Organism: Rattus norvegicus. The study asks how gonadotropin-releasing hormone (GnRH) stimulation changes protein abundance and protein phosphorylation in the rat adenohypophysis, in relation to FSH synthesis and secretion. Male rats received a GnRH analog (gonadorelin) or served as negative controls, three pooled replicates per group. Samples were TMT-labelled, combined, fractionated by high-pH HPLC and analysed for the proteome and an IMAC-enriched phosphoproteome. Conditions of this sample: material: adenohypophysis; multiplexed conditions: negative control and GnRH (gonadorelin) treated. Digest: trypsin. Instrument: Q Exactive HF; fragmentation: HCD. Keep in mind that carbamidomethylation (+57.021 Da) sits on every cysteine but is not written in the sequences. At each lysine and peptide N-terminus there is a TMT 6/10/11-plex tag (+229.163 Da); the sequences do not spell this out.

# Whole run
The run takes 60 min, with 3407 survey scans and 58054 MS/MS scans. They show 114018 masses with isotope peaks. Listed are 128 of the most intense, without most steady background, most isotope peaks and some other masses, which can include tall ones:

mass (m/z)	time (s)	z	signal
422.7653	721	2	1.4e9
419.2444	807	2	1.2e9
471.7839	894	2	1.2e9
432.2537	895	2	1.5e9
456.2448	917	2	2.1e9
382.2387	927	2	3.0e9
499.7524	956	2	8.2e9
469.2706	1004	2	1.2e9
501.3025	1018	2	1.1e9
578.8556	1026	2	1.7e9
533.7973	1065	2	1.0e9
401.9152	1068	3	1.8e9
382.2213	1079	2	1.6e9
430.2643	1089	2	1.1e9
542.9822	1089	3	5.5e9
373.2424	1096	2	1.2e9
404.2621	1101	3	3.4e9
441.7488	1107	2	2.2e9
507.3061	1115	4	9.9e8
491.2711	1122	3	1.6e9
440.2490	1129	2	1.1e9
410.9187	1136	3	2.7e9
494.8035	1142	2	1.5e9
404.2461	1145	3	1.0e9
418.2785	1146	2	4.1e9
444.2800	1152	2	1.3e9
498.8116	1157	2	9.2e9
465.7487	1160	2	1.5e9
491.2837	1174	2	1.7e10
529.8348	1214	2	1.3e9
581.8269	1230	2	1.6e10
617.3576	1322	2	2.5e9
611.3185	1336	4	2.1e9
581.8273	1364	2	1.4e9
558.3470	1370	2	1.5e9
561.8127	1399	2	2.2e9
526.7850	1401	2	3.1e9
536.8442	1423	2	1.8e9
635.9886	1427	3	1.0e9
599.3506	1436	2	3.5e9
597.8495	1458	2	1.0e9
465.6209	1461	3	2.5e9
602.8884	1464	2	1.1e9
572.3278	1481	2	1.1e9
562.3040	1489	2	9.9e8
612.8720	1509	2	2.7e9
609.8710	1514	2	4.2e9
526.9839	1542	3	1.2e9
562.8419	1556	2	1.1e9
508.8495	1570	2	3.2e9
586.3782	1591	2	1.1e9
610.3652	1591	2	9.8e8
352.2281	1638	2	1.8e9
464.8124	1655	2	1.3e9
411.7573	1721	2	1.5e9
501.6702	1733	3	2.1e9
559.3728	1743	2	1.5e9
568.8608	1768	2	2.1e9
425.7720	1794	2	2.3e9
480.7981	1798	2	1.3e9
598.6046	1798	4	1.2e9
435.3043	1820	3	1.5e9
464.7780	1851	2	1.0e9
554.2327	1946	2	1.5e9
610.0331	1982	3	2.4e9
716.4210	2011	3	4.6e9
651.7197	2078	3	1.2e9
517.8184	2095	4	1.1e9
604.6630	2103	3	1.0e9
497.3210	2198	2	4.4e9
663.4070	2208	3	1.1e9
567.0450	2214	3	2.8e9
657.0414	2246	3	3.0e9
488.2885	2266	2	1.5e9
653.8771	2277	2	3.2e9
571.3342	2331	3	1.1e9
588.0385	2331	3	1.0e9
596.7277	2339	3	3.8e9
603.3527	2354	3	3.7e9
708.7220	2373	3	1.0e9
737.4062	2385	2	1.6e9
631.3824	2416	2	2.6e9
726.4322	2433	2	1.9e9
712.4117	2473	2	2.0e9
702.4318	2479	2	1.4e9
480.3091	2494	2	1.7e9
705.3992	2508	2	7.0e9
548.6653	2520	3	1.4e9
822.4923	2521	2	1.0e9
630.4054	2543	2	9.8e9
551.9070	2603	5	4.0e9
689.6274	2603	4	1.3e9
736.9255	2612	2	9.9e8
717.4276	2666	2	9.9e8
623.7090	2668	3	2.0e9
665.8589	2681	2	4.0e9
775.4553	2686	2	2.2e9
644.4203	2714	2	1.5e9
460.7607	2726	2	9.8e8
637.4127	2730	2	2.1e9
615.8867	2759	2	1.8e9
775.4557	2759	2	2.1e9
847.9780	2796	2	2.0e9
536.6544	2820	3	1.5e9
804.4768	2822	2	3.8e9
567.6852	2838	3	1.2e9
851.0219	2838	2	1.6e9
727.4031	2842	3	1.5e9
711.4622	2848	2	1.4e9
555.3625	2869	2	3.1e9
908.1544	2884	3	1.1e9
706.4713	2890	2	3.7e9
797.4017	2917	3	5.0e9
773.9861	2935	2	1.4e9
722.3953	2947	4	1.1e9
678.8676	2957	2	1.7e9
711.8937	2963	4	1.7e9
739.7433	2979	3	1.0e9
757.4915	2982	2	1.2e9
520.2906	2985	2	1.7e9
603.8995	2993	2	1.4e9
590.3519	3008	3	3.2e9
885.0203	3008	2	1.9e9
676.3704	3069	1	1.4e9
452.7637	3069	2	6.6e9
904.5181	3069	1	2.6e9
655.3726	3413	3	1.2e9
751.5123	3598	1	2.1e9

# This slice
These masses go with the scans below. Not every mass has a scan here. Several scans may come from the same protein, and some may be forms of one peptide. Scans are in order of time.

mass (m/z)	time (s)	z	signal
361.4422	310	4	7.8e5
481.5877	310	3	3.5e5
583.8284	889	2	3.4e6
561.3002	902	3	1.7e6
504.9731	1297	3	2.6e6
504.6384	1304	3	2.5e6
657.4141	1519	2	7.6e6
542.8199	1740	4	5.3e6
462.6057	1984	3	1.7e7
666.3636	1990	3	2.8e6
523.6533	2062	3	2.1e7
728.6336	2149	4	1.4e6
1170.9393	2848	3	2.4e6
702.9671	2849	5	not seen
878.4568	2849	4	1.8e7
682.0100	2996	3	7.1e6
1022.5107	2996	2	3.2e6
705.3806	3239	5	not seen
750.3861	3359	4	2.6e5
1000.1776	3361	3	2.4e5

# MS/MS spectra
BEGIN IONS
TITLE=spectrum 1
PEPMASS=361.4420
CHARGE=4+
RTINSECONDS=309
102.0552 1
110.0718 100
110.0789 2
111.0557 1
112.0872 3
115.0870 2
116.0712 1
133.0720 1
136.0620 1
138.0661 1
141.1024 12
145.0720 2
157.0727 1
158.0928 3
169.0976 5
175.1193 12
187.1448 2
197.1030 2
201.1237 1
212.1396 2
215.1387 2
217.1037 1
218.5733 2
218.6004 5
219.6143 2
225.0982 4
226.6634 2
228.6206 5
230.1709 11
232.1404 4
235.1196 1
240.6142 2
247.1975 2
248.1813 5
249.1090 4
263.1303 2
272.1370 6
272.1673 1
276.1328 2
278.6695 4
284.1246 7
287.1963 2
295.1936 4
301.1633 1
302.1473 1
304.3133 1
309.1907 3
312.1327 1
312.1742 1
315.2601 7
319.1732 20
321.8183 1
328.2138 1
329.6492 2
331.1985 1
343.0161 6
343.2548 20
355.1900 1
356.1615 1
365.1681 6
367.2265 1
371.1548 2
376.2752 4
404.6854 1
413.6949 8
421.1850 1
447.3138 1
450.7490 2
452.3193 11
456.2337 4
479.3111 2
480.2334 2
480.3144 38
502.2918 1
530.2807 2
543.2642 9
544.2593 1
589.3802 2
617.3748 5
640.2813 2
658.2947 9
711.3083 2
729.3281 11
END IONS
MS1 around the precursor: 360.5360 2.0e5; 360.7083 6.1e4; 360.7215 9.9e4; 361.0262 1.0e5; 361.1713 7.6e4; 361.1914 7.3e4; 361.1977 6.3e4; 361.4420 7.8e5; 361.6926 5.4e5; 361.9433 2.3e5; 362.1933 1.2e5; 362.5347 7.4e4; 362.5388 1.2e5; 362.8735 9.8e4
Fragment assignments: 110.0718 -> H immonium, 480.3144 -> b(2)+, 319.1732 -> y(3)+, 343.2548 -> b(1)+, 175.1193 -> y(1)+, 141.1024 -> internal PA-CO, 729.3281 -> y(7)+, 230.1709 -> intact tag, 452.3193 -> a(2)+, 658.2947 -> y(6)+, 543.2642 -> y(5)+, 413.6949 -> y(8)++, 284.1246 -> internal PAD, 315.2601 -> a(1)+, 272.1370 -> y(5)++, 365.1681 -> y(7)++, 617.3748 -> b(3)+, 169.0976 -> internal PA, 228.6206 -> y(4)++, 456.2337 -> y(4)+, 232.1404 -> y(2)+, 225.0982 -> internal SH, 112.0872 -> R-NH3 immonium, 158.0928 -> y(1)-NH3+, 309.1907 -> b(3)++, 197.1030 -> internal SH-CO, 276.1328 -> y(8)+++, 450.7490 -> b(6)++, 263.1303 -> y(5)-H2O++, 329.6492 -> y(6)++, 640.2813 -> y(6)-H2O+, 371.1548 -> internal PADS, 589.3802 -> a(3)+, 219.6143 -> y(4)-H2O++, 404.6854 -> y(8)-H2O++, 321.8183 -> y(9)+++, 356.1615 -> y(7)-H2O++, 235.1196 -> internal HP, 301.1633 -> y(3)-H2O+, 312.1327 -> internal SHS, 302.1473 -> y(3)-NH3+, 421.1850 -> internal HPAD
Possible peptides:
* LHHPADSHSGR (0.99)

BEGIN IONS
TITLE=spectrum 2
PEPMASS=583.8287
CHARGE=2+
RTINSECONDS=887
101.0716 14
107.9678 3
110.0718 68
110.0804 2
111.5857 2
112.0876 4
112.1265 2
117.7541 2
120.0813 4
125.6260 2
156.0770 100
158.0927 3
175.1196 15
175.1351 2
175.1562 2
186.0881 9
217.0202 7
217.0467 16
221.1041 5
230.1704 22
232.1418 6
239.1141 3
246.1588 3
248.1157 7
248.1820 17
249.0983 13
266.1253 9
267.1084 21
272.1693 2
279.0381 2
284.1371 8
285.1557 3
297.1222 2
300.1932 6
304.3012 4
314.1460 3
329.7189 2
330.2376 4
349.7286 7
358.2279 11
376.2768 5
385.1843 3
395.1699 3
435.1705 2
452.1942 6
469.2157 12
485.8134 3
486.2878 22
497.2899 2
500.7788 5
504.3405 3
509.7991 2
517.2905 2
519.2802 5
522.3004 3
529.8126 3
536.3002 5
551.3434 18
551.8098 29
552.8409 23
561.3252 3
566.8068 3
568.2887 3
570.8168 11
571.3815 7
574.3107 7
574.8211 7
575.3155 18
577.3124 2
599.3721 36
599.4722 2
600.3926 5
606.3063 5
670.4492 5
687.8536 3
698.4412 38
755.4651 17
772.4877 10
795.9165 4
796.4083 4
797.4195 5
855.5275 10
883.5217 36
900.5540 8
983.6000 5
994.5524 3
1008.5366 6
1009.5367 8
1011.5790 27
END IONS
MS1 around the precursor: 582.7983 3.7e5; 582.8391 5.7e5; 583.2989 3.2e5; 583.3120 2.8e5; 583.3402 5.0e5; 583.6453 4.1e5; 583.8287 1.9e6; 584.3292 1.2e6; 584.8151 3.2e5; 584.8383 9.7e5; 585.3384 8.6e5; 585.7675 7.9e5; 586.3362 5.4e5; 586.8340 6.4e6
Fragment assignments: 156.0770 -> y(1)+, 110.0718 -> H immonium, 698.4412 -> b(4)+, 599.3721 -> b(3)+, 883.5217 -> b(6)+, 1011.5790 -> b(7)+, 486.2878 -> b(2)+, 230.1704 -> intact tag, 267.1084 -> y(2)-NH3+, 575.3155 -> precursor-NH3++, 755.4651 -> b(5)+, 101.0716 -> Q immonium, 469.2157 -> y(4)+, 358.2279 -> b(1)+, 855.5275 -> a(6)+, 266.1253 -> y(2)-H2O+, 186.0881 -> internal GQ, 284.1371 -> y(2)+, 574.8211 -> precursor-H2O++, 571.3815 -> a(3)+, 452.1942 -> y(4)-NH3+, 670.4492 -> a(4)+, 330.2376 -> a(1)+, 568.2887 -> y(5)+, 994.5524 -> b(7)-NH3+, 285.1557 -> internal VGQ, 395.1699 -> y(3)-NH3+, 314.1460 -> internal GQQ, 158.0927 -> internal GQ-CO
Possible peptides:
* QQLVGQQH (0.99)

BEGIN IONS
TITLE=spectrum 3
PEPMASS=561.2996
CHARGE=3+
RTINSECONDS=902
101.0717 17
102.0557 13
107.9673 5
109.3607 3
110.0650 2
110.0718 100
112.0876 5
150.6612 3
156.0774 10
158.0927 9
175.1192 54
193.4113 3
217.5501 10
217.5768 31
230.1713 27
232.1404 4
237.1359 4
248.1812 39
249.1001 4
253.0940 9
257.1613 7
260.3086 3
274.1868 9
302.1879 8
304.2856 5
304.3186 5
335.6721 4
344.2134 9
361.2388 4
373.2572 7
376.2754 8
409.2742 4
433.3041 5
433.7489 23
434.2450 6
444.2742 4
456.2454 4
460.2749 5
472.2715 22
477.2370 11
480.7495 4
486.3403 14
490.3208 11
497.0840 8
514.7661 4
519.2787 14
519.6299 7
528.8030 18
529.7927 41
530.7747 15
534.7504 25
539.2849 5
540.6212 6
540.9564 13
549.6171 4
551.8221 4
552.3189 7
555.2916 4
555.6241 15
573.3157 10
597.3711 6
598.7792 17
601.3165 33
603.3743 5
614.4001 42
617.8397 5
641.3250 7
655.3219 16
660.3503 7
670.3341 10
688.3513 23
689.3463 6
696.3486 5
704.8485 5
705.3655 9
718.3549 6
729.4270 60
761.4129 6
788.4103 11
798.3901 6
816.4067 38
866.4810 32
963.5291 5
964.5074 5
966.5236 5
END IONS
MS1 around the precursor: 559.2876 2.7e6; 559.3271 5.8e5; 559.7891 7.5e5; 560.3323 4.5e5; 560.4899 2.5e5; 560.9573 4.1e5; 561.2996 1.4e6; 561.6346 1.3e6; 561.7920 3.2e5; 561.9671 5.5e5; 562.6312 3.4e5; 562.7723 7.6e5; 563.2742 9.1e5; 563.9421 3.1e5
Fragment assignments: 110.0718 -> H immonium, 729.4270 -> y(6)+, 175.1192 -> y(1)+, 614.4001 -> y(5)+, 816.4067 -> b(6)+, 601.3165 -> b(4)+, 866.4810 -> y(7)+, 230.1713 -> intact tag, 534.7504 -> b(8)++, 688.3513 -> b(5)+, 433.7489 -> y(7)++, 472.2715 -> b(3)+, 598.7792 -> b(9)++, 101.0717 -> Q immonium, 655.3219 -> b(10)++, 555.6241 -> precursor-NH3+++, 486.3403 -> y(4)+, 102.0557 -> E immonium, 788.4103 -> a(6)+, 477.2370 -> b(7)++, 670.3341 -> b(5)-H2O+, 253.0940 -> internal HD, 344.2134 -> b(2)+, 158.0927 -> y(1)-NH3+, 274.1868 -> y(2)+, 373.2572 -> y(3)+, 257.1613 -> y(2)-NH3+, 660.3503 -> a(5)+, 798.3901 -> b(6)-H2O+, 689.3463 -> y(12)-H2O++, 597.3711 -> y(5)-NH3+, 112.0876 -> R-NH3 immonium, 696.3486 -> b(11)-NH3++, 555.2916 -> precursor-H2O+++, 456.2454 -> internal DQLV, 444.2742 -> a(3)+
Possible peptides:
* GGQESQHDQLVVR (0.99)

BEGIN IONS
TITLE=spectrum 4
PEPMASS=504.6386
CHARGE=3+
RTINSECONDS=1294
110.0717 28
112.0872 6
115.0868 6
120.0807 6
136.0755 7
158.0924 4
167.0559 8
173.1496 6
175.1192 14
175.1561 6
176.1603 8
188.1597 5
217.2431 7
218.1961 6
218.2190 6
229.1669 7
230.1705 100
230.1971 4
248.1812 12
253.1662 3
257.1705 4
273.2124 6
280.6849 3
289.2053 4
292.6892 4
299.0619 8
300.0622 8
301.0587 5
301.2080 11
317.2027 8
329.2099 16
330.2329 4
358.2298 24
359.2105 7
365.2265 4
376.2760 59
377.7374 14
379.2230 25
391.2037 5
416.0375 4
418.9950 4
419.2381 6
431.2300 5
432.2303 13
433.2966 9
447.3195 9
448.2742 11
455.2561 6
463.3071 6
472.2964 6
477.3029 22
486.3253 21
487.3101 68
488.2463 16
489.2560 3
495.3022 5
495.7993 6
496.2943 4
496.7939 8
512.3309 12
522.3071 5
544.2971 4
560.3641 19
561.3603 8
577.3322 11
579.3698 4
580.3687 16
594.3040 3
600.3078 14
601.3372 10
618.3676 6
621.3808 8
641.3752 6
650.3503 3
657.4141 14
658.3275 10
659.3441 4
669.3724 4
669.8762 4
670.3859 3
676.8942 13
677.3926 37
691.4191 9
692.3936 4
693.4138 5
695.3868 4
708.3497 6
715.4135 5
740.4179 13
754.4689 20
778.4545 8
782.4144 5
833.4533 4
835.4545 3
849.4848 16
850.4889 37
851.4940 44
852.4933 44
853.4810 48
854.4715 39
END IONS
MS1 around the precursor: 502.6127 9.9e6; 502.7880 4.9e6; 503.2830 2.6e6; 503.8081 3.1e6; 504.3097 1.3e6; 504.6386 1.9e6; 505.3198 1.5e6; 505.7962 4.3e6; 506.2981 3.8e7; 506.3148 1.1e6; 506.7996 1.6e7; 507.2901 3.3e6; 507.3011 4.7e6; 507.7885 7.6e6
Fragment assignments: 230.1705 -> intact tag, 376.2760 -> y(1)+, 379.2230 -> b(4)++, 754.4689 -> y(5)+, 560.3641 -> y(3)+, 488.2463 -> b(2)+, 329.2099 -> y(4)++, 657.4141 -> y(4)+, 377.7374 -> y(5)++, 740.4179 -> b(4)-NH3+, 512.3309 -> y(7)++, 601.3372 -> b(3)+, 359.2105 -> b(1)+, 419.2381 -> b(5)-NH3++, 463.3071 -> y(2)+, 112.0872 -> R-NH3 immonium, 280.6849 -> y(3)++
Possible peptides:
* EELRPPPSK picked at isotope +1 (0.99)

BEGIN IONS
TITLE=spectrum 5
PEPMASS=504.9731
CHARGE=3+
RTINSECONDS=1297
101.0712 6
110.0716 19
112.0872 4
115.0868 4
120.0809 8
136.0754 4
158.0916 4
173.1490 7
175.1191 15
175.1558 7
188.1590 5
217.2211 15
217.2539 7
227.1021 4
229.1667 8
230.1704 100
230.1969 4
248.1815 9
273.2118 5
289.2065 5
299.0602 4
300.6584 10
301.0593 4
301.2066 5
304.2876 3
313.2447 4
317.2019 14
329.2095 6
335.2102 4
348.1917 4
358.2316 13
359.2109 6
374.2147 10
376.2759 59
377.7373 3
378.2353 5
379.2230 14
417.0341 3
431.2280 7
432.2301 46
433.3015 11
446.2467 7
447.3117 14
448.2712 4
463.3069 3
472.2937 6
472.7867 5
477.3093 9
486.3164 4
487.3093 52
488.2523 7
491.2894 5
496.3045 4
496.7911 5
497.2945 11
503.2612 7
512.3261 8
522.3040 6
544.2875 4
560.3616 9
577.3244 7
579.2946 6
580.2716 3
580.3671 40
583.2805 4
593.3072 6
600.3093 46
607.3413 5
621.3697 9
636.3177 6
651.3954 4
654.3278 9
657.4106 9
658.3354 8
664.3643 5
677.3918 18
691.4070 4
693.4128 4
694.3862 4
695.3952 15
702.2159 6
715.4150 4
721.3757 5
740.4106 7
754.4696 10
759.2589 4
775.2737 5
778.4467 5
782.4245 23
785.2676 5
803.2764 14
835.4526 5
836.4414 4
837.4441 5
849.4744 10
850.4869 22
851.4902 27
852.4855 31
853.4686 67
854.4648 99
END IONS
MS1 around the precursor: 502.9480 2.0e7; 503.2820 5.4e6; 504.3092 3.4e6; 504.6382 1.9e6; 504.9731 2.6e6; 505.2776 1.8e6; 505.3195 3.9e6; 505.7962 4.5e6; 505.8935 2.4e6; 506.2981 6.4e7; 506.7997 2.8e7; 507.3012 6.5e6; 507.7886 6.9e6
Fragment assignments: 230.1704 -> intact tag, 376.2759 -> y(1)+, 379.2230 -> b(4)++, 754.4696 -> y(5)+, 560.3616 -> y(3)+, 657.4106 -> y(4)+, 512.3261 -> y(7)++, 740.4106 -> b(4)-NH3+, 488.2523 -> b(2)+, 359.2109 -> b(1)+, 329.2095 -> y(4)++, 378.2353 -> y(5)++ iso1, 112.0872 -> R-NH3 immonium, 377.7373 -> y(5)++, 463.3069 -> y(2)+
Possible peptides:
* EELRPPPSK picked at isotope +2 (0.85)

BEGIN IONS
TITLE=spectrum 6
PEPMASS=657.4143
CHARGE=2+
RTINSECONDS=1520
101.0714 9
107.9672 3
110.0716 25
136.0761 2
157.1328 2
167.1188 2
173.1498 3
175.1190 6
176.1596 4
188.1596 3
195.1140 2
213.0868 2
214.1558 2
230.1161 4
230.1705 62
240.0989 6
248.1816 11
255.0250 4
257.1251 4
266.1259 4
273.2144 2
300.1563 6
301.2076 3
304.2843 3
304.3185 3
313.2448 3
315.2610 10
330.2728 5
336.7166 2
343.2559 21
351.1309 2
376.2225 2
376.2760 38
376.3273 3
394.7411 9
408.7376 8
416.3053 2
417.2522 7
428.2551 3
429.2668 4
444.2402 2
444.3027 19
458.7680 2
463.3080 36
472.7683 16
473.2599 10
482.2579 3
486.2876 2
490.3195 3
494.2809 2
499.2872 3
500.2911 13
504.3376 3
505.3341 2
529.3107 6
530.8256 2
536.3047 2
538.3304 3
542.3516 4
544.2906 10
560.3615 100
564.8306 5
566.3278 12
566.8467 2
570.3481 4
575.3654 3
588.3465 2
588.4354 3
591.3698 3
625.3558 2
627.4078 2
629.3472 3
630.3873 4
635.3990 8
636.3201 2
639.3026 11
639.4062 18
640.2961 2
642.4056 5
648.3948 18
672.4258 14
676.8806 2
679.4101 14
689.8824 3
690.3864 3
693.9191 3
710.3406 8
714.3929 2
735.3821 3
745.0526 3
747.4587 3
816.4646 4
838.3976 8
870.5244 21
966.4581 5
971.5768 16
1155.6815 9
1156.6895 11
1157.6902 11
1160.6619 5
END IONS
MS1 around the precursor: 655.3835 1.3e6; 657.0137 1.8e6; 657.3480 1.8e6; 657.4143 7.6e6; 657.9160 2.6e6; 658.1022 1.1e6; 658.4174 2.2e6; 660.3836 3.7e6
Fragment assignments: 230.1705 -> intact tag, 376.2760 -> y(1)+, 870.5244 -> y(6)+, 343.2559 -> b(1)+, 444.3027 -> b(2)+, 971.5768 -> y(7)+, 672.4258 -> y(4)+, 315.2610 -> a(1)+, 101.0714 -> Q immonium, 642.4056 -> b(4)+, 504.3376 -> y(2)+, 575.3654 -> y(3)+, 486.2876 -> y(7)++, 336.7166 -> y(4)++, 416.3053 -> a(2)+
Possible peptides:
* ITPTPAQK (0.98)
Likely interfering peptide: MYDAQQQQVGTNK, 3+, precursor 657.01. Ions: 490.3195 -> y(2)+, 591.3698 -> y(3)+, 639.3026 -> b(3)+, 710.3406 -> b(4)+, 747.4587 -> y(5)+, 838.3976 -> b(5)+, 966.4581 -> b(6)+

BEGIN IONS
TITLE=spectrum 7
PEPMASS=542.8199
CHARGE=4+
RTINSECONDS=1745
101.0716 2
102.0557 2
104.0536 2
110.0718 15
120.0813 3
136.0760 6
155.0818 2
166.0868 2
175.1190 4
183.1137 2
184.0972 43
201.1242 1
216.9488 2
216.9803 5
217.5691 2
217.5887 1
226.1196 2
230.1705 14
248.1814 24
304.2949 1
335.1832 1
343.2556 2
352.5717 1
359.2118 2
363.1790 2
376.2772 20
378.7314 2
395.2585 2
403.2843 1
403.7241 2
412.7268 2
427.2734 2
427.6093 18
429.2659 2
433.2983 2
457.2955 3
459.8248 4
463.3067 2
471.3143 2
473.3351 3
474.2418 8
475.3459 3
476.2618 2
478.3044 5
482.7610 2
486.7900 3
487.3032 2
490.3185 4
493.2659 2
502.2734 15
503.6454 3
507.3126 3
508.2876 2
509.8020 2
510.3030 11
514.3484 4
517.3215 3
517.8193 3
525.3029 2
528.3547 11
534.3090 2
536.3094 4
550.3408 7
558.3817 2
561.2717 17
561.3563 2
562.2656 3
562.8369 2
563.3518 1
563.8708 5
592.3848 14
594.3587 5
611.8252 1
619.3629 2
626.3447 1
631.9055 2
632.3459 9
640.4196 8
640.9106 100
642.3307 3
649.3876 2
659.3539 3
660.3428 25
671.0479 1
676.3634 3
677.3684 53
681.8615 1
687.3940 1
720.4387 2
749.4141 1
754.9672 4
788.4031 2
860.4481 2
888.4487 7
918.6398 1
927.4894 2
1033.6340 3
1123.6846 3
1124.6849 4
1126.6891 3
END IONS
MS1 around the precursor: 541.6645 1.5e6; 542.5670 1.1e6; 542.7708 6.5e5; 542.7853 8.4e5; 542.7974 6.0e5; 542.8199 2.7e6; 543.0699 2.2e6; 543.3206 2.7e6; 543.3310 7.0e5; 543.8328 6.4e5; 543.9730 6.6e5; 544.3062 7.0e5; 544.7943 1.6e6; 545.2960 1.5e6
Fragment assignments: no assignments
Possible peptides: unidentified

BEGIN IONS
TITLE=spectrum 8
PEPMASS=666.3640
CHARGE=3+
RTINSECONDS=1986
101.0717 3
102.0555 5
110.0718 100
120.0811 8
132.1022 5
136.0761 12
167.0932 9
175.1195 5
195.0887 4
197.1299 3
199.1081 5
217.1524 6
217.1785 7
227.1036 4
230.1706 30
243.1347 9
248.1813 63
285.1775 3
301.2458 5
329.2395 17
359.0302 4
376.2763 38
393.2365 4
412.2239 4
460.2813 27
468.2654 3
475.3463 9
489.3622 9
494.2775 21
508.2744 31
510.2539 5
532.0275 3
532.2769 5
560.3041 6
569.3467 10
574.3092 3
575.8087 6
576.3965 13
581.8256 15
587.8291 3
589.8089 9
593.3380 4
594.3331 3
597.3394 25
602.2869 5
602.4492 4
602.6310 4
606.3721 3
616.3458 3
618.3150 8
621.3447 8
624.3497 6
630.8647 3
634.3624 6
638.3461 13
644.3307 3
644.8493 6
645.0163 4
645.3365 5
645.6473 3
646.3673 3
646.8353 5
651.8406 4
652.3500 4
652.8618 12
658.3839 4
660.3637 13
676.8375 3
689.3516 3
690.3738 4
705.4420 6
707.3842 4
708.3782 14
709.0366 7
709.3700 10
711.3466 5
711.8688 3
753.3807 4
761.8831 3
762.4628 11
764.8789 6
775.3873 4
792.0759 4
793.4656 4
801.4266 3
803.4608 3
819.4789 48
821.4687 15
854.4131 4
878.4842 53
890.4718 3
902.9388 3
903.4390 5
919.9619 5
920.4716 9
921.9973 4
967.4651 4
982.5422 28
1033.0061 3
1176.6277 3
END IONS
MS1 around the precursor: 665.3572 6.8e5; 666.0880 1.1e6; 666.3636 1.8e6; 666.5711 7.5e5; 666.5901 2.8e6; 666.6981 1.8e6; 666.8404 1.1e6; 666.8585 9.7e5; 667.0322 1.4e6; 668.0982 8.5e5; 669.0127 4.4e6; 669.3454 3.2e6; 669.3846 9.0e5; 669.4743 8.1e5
Fragment assignments: 110.0718 -> H immonium, 878.4842 -> b(6)+, 819.4789 -> y(6)+, 376.2763 -> y(1)+, 508.2744 -> b(7)++, 230.1706 -> intact tag, 982.5422 -> y(7)+, 329.2395 -> b(1)+, 821.4687 -> b(5)+, 708.3782 -> b(4)+, 660.3637 -> precursor-H2O+++, 576.3965 -> y(3)+, 136.0761 -> Y immonium, 762.4628 -> y(5)+, 167.0932 -> internal GH-CO, 589.8089 -> b(8)++, 475.3463 -> y(2)+, 621.3447 -> b(3)+, 618.3150 -> b(9)++, 705.4420 -> y(4)+, 560.3041 -> y(8)++, 301.2458 -> a(1)+, 711.3466 -> b(11)++, 102.0555 -> E immonium, 646.8353 -> b(10)++, 690.3738 -> b(4)-H2O+, 195.0887 -> internal GH, 793.4656 -> a(5)+, 1176.6277 -> y(9)+, 803.4608 -> b(5)-H2O+, 761.8831 -> b(12)++
Possible peptides:
* VYESIGHYGGETVK (0.99)

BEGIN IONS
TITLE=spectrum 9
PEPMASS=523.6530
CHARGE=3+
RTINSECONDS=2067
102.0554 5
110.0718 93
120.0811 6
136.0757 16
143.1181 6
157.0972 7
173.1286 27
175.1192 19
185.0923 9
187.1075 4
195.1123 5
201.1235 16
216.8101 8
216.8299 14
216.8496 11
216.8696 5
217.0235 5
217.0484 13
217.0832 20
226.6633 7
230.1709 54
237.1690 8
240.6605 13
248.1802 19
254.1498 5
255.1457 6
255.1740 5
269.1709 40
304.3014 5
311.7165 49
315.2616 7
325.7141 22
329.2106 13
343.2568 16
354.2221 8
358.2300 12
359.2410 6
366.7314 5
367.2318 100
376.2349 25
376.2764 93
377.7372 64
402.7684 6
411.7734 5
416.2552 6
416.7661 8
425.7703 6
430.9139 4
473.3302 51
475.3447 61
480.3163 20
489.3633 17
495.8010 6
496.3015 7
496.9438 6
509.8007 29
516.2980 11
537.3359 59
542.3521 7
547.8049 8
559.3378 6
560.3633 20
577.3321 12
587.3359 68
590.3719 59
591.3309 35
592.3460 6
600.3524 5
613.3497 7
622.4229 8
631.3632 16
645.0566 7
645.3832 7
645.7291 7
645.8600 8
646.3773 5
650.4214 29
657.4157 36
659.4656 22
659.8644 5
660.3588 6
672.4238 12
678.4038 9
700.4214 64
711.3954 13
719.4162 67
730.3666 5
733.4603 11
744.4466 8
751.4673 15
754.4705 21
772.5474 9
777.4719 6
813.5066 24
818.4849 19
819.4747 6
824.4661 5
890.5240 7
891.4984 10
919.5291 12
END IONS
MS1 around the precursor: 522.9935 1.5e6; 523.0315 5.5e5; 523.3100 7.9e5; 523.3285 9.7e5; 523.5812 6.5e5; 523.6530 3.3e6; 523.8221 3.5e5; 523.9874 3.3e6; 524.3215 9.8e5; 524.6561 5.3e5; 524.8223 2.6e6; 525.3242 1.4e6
Fragment assignments: 367.2318 -> b(5)-H2O++, 376.2764 -> y(1)+, 110.0718 -> H immonium, 719.4162 -> y(4)+, 475.3447 -> y(2)+, 590.3719 -> y(3)+, 537.3359 -> b(3)+, 230.1709 -> intact tag, 269.1709 -> b(3)++, 650.4214 -> b(4)+, 173.1286 -> internal TV-CO, 376.2349 -> b(5)++, 325.7141 -> b(4)++, 480.3163 -> b(2)+, 818.4849 -> y(5)+, 343.2568 -> b(1)+, 201.1235 -> internal TV, 751.4673 -> b(5)+, 240.6605 -> b(2)++, 919.5291 -> y(6)+, 733.4603 -> b(5)-H2O+, 416.7661 -> b(6)-H2O++, 622.4229 -> a(4)+, 547.8049 -> b(8)++, 315.2616 -> a(1)+, 425.7703 -> b(6)++, 102.0554 -> E immonium
Possible peptides:
* IHGITVEDVK (0.99)
Likely interfering peptide: QTGAILPPSPK, 3+, precursor 522.99. Ions: 473.3302 -> y(2)+, 516.2980 -> b(3)+, 560.3633 -> y(3)+, 587.3359 -> b(4)+, 657.4157 -> y(4)+, 700.4214 -> b(5)+, 754.4705 -> y(5)+, 813.5066 -> b(6)+

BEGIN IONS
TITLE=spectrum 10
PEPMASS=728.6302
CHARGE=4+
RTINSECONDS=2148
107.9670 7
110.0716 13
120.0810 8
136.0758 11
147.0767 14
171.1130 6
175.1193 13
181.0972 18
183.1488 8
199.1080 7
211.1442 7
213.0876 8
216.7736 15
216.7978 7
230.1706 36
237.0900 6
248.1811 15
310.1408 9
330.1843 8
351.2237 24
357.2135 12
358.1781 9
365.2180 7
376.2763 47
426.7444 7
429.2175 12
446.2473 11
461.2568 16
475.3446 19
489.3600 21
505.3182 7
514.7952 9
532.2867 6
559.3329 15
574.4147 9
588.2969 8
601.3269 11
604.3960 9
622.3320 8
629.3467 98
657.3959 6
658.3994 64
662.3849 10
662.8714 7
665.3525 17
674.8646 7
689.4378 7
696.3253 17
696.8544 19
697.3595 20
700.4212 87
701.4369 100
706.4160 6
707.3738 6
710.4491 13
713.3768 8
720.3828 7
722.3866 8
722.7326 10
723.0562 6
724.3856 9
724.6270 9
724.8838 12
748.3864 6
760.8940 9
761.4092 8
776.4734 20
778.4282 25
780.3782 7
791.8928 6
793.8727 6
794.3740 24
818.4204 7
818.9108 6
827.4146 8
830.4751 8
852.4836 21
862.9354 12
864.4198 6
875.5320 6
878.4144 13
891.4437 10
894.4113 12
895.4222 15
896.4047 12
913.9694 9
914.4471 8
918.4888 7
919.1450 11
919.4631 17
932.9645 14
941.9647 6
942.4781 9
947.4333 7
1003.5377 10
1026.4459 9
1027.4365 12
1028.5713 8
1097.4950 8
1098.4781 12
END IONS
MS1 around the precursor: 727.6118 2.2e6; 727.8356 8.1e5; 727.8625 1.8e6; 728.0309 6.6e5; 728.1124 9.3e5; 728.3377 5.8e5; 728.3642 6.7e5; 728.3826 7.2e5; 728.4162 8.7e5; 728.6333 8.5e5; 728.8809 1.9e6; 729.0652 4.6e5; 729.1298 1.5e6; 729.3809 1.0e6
Fragment assignments: 701.4369 -> y(4)+, 629.3467 -> y(10)++, 376.2763 -> y(1)+, 230.1706 -> intact tag, 778.4282 -> b(5)+, 351.2237 -> y(4)++, 489.3600 -> y(2)+, 665.3525 -> b(4)+, 932.9645 -> b(17)-H2O++, 110.0716 -> H immonium, 862.9354 -> b(15)++, 891.4437 -> b(16)++, 1003.5377 -> b(7)+, 514.7952 -> y(7)++, 604.3960 -> y(3)+, 761.4092 -> b(5)-NH3+, 827.4146 -> b(14)++, 1028.5713 -> y(7)+, 830.4751 -> y(5)+, 120.0810 -> F immonium, 818.4204 -> b(14)-H2O++, 818.9108 -> b(14)-NH3++, 791.8928 -> b(13)++, 941.9647 -> b(17)++, 748.3864 -> b(12)++
Possible peptides:
* FSNSIPQPHSGNSAAGTPTEPDLK picked at isotope +1 (0.99)

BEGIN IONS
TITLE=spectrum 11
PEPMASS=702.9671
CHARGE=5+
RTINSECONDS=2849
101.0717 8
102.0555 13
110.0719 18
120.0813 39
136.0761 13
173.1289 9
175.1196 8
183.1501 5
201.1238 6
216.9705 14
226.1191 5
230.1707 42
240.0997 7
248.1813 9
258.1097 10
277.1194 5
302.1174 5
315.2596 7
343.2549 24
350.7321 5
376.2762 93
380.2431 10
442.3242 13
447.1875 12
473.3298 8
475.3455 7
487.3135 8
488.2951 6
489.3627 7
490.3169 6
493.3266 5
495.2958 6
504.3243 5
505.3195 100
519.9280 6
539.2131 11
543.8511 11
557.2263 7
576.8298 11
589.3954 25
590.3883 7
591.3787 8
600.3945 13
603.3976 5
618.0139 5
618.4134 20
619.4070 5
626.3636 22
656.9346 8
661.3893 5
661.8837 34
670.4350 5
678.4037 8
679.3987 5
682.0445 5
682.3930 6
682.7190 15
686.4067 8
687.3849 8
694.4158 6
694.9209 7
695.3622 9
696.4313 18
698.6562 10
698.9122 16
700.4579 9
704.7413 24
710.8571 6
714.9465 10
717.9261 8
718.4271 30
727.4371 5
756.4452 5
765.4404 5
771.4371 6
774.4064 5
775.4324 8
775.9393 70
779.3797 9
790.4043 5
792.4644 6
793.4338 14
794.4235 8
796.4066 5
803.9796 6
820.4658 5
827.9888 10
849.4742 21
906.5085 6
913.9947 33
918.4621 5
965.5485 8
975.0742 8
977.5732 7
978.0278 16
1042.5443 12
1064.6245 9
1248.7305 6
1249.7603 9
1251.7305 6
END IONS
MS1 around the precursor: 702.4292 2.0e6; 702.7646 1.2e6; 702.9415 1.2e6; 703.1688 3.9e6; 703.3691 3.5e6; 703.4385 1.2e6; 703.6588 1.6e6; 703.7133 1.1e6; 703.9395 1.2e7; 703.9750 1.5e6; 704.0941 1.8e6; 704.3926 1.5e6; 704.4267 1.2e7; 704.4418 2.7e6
Fragment assignments: 505.3195 -> y(2)+, 376.2762 -> y(1)+, 775.9393 -> b(9)++, 230.1707 -> intact tag, 120.0813 -> F immonium, 661.8837 -> b(7)++, 913.9947 -> b(11)++, 718.4271 -> b(8)++, 626.3636 -> b(6)++, 849.4742 -> b(10)++, 978.0278 -> b(12)++, 102.0555 -> E immonium, 600.3945 -> y(3)-H2O+, 136.0761 -> Y immonium, 1042.5443 -> b(13)++, 576.8298 -> b(5)++, 258.1097 -> internal EQ, 173.1289 -> internal SL-CO, 487.3135 -> y(2)-H2O+, 101.0717 -> Q immonium, 240.0997 -> internal EQ-H2O, 792.4644 -> y(5)+, 488.2951 -> y(2)-NH3+, 201.1238 -> internal SL, 495.2958 -> b(4)++, 1251.7305 -> b(6)+, 277.1194 -> internal FE
Possible peptides:
* EKLCYVALDFEQEM[+15.9949]ATAASSSSLEK (0.99)

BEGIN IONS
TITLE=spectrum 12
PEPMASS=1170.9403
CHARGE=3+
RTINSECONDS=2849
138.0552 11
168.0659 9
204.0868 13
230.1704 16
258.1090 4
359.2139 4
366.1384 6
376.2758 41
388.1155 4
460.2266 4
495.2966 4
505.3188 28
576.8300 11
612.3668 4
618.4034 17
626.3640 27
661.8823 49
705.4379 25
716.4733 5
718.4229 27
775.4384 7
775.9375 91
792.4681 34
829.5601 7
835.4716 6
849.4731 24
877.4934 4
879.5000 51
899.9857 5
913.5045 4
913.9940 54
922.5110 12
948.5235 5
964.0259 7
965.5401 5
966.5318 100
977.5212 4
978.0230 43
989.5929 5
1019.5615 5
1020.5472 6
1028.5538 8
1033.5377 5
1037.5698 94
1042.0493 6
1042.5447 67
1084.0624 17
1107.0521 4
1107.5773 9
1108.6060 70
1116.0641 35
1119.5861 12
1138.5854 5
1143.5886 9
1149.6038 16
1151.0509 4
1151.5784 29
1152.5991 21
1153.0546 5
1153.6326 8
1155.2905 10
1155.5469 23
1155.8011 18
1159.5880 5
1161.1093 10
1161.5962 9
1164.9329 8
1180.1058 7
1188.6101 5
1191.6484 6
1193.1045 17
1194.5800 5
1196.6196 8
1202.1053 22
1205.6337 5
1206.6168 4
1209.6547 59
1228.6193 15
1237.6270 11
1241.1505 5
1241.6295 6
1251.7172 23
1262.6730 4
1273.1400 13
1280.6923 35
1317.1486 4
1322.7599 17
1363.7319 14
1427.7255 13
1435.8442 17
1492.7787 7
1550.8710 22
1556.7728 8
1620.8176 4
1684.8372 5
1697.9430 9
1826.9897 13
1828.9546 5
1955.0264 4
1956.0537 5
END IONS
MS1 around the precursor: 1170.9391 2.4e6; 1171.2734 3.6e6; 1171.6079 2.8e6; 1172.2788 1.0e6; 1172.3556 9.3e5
Same neutral mass as scan 11, in a different charge state and at about the same time. The peaks in common include that scan's b(9)++, b(10)++, b(11)++, b(12)++, b(13)++, y(1)+, y(2)+ and y(5)+.
Fragment assignments: 966.5318 -> y(7)+, 1037.5698 -> y(8)+, 775.9375 -> b(9)++, 1108.6060 -> y(9)+, 1042.5447 -> b(13)++, 1209.6547 -> y(10)+, 913.9940 -> b(11)++, 879.5000 -> y(6)+, 661.8823 -> b(7)++, 978.0230 -> b(12)++, 376.2758 -> y(1)+, 1280.6923 -> y(11)+, 1116.0641 -> b(14)++, 792.4681 -> y(5)+, 1151.5784 -> b(15)++, 505.3188 -> y(2)+, 718.4229 -> b(8)++, 626.3640 -> b(6)++, 705.4379 -> y(4)+, 849.4731 -> b(10)++, 1251.7172 -> b(6)+, 1202.1053 -> b(16)++, 1550.8710 -> b(9)+, 1322.7599 -> b(7)+, 1193.1045 -> b(16)-H2O++, 618.4034 -> y(3)+, 1435.8442 -> b(8)+, 230.1704 -> intact tag, 1149.6038 -> precursor-CH4SO+++, 1228.6193 -> b(17)-H2O++, 1363.7319 -> y(12)-CH4SO+, 1826.9897 -> b(11)+, 1427.7255 -> y(12)+, 1273.1400 -> b(18)++, 576.8300 -> b(5)++, 1237.6270 -> b(17)++, 1697.9430 -> b(10)+, 1164.9329 -> precursor-H2O+++, 1556.7728 -> y(13)+, 775.4384 -> y(5)-NH3+, 829.5601 -> b(3)+, 1492.7787 -> y(13)-CH4SO+, 1191.6484 -> y(10)-H2O+, 1020.5472 -> y(8)-NH3+, 1684.8372 -> y(14)+, 716.4733 -> b(2)+, 948.5235 -> y(7)-H2O+, 989.5929 -> b(4)+, 1019.5615 -> y(8)-H2O+, 1033.5377 -> b(13)-H2O++, 258.1090 -> internal EQ, 1955.0264 -> b(12)+, 1262.6730 -> y(11)-H2O+, 359.2139 -> b(1)+, 495.2966 -> b(4)++, 1107.0521 -> b(14)-H2O++
Possible peptides:
* EKLCYVALDFEQEM[+15.9949]ATAASSSSLEK (0.99)

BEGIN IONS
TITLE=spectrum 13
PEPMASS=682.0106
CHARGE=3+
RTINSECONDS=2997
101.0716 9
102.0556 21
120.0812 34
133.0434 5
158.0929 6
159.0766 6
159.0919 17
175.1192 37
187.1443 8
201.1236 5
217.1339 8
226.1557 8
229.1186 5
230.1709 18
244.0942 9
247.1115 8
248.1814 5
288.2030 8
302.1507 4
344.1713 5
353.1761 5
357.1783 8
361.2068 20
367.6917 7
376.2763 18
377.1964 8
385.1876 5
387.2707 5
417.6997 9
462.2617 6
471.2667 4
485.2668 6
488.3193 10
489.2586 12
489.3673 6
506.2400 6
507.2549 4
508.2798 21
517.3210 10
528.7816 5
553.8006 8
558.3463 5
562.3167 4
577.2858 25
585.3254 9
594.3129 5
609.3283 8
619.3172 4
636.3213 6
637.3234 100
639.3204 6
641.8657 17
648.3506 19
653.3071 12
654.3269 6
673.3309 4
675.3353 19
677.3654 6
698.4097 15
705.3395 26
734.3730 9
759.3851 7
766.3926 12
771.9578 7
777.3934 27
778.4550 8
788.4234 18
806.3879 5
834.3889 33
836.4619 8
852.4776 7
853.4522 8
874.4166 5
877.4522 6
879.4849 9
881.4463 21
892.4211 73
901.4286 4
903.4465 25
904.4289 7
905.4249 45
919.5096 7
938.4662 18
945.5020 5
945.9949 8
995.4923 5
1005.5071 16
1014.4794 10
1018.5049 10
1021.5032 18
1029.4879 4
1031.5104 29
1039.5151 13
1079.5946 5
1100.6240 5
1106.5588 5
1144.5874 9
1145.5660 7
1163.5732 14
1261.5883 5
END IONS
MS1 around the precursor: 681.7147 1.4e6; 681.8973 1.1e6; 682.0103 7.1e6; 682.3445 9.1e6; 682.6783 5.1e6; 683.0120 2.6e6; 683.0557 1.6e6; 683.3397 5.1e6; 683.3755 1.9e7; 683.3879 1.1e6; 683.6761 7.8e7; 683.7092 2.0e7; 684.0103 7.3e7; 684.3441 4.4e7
Fragment assignments: 637.3234 -> b(3)+, 892.4211 -> y(7)+, 175.1192 -> y(1)+, 120.0812 -> F immonium, 777.3934 -> y(6)+, 881.4463 -> b(5)+, 102.0556 -> E immonium, 508.2798 -> b(2)+, 361.2068 -> b(1)+, 648.3506 -> y(5)+, 230.1709 -> intact tag, 1021.5032 -> b(7)-H2O+, 938.4662 -> b(6)+, 1005.5071 -> y(8)+, 1163.5732 -> y(10)+, 1039.5151 -> b(7)+, 488.3193 -> y(4)+, 734.3730 -> b(4)+, 609.3283 -> a(3)+, 853.4522 -> a(5)+, 288.2030 -> y(2)+, 1145.5660 -> y(10)-H2O+, 759.3851 -> y(6)-H2O+, 158.0929 -> y(1)-NH3+, 159.0766 -> internal GT, 1106.5588 -> y(9)+, 874.4166 -> y(7)-H2O+, 387.2707 -> y(3)+, 201.1236 -> internal TV, 229.1186 -> internal ID, 133.0434 -> C(cam) immonium, 619.3172 -> b(3)-H2O+, 302.1507 -> internal PFG
Possible peptides:
* MFEPFGTIDECTVLR (0.99)

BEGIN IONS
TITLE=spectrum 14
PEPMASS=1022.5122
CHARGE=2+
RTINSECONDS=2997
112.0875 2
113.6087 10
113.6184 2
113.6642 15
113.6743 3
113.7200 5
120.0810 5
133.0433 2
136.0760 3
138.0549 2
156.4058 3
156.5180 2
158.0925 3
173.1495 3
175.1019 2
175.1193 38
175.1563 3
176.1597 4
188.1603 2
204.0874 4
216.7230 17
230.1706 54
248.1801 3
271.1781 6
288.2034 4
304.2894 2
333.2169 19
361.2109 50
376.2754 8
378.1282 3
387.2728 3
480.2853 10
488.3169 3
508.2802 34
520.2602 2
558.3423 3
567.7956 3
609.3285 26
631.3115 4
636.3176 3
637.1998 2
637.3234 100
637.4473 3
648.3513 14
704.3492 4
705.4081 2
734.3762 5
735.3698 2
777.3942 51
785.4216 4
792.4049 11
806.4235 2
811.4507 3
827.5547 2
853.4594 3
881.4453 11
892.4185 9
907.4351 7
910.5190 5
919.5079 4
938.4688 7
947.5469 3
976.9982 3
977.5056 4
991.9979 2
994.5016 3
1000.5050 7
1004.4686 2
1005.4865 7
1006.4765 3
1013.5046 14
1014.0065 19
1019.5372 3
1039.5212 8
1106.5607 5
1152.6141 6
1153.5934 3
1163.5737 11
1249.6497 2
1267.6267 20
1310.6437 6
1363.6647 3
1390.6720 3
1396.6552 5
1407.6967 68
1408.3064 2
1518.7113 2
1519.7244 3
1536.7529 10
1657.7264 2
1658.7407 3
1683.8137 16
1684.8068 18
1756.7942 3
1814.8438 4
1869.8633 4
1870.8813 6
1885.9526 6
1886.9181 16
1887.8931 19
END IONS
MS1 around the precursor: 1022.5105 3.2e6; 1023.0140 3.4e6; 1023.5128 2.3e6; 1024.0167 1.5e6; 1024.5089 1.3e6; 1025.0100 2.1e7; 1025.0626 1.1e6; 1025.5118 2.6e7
Same neutral mass as scan 13, in a different charge state and at about the same time. The peaks in common include scan 13's y(2)+, y(3)+, y(4)+, y(5)+, y(6)+, y(7)+, y(9)+ and y(10)+.
Fragment assignments: 637.3234 -> b(3)+, 1407.6967 -> y(12)+, 230.1706 -> intact tag, 777.3942 -> y(6)+, 361.2109 -> b(1)+, 175.1193 -> y(1)+, 508.2802 -> b(2)+, 609.3285 -> a(3)+, 1267.6267 -> b(9)+, 333.2169 -> a(1)+, 1014.0065 -> precursor-NH3++, 1684.8068 -> y(14)+ iso1, 1683.8137 -> y(14)+, 1013.5046 -> precursor-H2O++, 648.3513 -> y(5)+, 1163.5737 -> y(10)+, 881.4453 -> b(5)+, 1536.7529 -> y(13)+, 480.2853 -> a(2)+, 892.4185 -> y(7)+, 1039.5212 -> b(7)+, 938.4688 -> b(6)+, 271.1781 -> y(2)-NH3+, 1152.6141 -> b(8)+, 1310.6437 -> y(11)+, 734.3762 -> b(4)+, 120.0810 -> F immonium, 1396.6552 -> b(10)+, 1106.5607 -> y(9)+, 704.3492 -> y(12)++, 288.2034 -> y(2)+, 631.3115 -> internal PFGTID, 387.2728 -> y(3)+, 1658.7407 -> b(12)+ iso1, 158.0925 -> y(1)-NH3+, 1390.6720 -> y(12)-NH3+, 488.3169 -> y(4)+, 1756.7942 -> b(13)+, 1519.7244 -> y(13)-NH3+, 1657.7264 -> b(12)+, 133.0433 -> C(cam) immonium, 1518.7113 -> y(13)-H2O+, 112.0875 -> R-NH3 immonium
Possible peptides:
* MFEPFGTIDECTVLR (0.99)

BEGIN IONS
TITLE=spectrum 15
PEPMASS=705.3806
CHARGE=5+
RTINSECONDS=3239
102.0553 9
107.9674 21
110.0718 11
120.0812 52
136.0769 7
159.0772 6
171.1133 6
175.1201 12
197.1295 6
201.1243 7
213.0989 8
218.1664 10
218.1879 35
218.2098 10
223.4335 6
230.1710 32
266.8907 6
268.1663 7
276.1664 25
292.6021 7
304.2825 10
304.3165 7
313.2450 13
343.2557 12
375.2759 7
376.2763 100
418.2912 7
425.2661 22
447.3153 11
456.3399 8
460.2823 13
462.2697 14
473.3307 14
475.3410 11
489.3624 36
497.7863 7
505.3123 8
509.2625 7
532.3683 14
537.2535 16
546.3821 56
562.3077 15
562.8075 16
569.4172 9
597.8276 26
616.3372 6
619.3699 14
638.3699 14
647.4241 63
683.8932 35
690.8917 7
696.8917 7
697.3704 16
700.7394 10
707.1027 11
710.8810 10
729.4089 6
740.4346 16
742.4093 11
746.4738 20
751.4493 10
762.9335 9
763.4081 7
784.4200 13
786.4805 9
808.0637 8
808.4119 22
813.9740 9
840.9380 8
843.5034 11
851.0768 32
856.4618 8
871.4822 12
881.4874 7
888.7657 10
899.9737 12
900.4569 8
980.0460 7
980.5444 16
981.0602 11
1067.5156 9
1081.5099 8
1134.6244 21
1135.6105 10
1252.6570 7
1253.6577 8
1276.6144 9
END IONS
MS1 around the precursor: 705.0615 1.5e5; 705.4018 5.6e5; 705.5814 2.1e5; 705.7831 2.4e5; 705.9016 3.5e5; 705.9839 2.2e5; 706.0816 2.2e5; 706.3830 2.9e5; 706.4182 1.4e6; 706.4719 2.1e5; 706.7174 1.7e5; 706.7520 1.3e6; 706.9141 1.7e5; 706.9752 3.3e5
Fragment assignments: no assignments
Possible peptides: unknown

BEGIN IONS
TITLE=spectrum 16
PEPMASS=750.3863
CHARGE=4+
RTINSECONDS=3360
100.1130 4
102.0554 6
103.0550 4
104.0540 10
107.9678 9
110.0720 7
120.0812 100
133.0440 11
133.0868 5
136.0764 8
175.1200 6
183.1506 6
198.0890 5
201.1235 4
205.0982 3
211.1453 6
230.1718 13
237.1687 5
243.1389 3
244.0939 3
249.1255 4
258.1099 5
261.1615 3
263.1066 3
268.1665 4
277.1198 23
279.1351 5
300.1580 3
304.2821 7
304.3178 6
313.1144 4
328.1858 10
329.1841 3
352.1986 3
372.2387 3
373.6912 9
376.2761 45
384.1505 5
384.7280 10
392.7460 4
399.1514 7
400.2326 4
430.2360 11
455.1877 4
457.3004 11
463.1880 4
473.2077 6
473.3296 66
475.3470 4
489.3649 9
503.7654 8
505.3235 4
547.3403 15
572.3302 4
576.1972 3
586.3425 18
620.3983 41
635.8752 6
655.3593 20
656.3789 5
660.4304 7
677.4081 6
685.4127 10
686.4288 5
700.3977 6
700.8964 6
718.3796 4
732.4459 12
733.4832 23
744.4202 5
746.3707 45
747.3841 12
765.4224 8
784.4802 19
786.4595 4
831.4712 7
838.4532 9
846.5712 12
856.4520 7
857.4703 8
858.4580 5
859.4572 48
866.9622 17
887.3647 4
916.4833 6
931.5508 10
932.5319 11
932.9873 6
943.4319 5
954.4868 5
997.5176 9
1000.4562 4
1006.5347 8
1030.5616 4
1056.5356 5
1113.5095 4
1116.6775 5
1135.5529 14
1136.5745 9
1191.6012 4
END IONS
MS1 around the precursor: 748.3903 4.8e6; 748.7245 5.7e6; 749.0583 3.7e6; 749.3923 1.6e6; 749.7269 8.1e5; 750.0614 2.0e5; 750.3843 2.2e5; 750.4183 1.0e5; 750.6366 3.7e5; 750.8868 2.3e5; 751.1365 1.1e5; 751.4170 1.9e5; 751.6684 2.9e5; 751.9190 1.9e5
Fragment assignments: 120.0812 -> F immonium, 473.3296 -> y(2)+, 859.4572 -> b(6)+, 376.2761 -> y(1)+, 746.3707 -> b(5)+, 620.3983 -> y(3)+, 733.4832 -> y(4)+, 277.1198 -> internal FE, 586.3425 -> b(4)+, 866.9622 -> y(13)++, 1135.5529 -> b(8)+, 230.1718 -> intact tag, 846.5712 -> y(5)+, 457.3004 -> b(3)+, 133.0440 -> C(cam) immonium, 104.0540 -> M immonium, 838.4532 -> y(12)++, 1006.5347 -> b(7)+, 110.0720 -> H immonium, 700.8964 -> y(10)++ iso1, 635.8752 -> y(9)++, 102.0554 -> E immonium, 700.3977 -> y(10)++, 237.1687 -> y(2)++, 858.4580 -> y(13)-NH3++, 249.1255 -> internal FE-CO, 718.3796 -> a(5)+, 261.1615 -> internal LF, 300.1580 -> internal AVE, 352.1986 -> internal THL, 205.0982 -> internal GF
Possible peptides:
* GAVECLFEMGFEEGETHLIFPK (0.99)

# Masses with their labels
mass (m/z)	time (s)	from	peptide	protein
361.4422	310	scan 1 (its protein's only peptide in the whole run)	LHHPADSHSGR	Commd5 (rests on one peptide)
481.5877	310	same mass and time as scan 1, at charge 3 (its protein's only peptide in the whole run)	LHHPADSHSGR	Commd5 (rests on one peptide)
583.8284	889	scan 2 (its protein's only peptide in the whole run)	QQLVGQQH	Nop2 (rests on one peptide)
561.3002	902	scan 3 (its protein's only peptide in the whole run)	GGQESQHDQLVVR	Golm1 (rests on one peptide)
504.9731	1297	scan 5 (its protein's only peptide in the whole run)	EELRPPPSK picked at isotope +2	Ahdc1 (rests on one peptide)
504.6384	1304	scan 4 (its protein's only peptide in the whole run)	EELRPPPSK picked at isotope +1	Ahdc1 (rests on one peptide)
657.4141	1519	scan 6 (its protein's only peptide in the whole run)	ITPTPAQK	Ppp1r12c (rests on one peptide)
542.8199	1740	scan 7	unknown	-
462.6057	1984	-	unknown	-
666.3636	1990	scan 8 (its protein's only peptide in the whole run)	VYESIGHYGGETVK	Pals1 (rests on one peptide)
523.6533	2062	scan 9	IHGITVEDVK	C8a
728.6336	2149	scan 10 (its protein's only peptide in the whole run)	FSNSIPQPHSGNSAAGTPTEPDLK picked at isotope +1	Nop2 (rests on one peptide)
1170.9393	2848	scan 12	EKLCYVALDFEQEM[+15.9949]ATAASSSSLEK	Actg1 (or a close relative)
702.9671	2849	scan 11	EKLCYVALDFEQEM[+15.9949]ATAASSSSLEK	Actg1 (or a close relative)
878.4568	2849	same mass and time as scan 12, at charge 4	EKLCYVALDFEQEM[+15.9949]ATAASSSSLEK	Actg1 (or a close relative)
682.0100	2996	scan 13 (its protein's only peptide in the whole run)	MFEPFGTIDECTVLR	Celf3 (rests on one peptide)
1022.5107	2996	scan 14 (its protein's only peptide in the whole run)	MFEPFGTIDECTVLR	Celf3 (rests on one peptide)
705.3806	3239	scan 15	unknown	-
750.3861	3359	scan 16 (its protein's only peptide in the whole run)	GAVECLFEMGFEEGETHLIFPK	Ngly1 (rests on one peptide)
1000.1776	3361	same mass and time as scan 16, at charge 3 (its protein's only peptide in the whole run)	GAVECLFEMGFEEGETHLIFPK	Ngly1 (rests on one peptide)

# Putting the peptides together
- Scans 2 and 10: 2 peptides of Nucleolar protein 1 (Nop2, D4ACW1). These scans cover residues 571-594 and 619-626 of its 776 residues.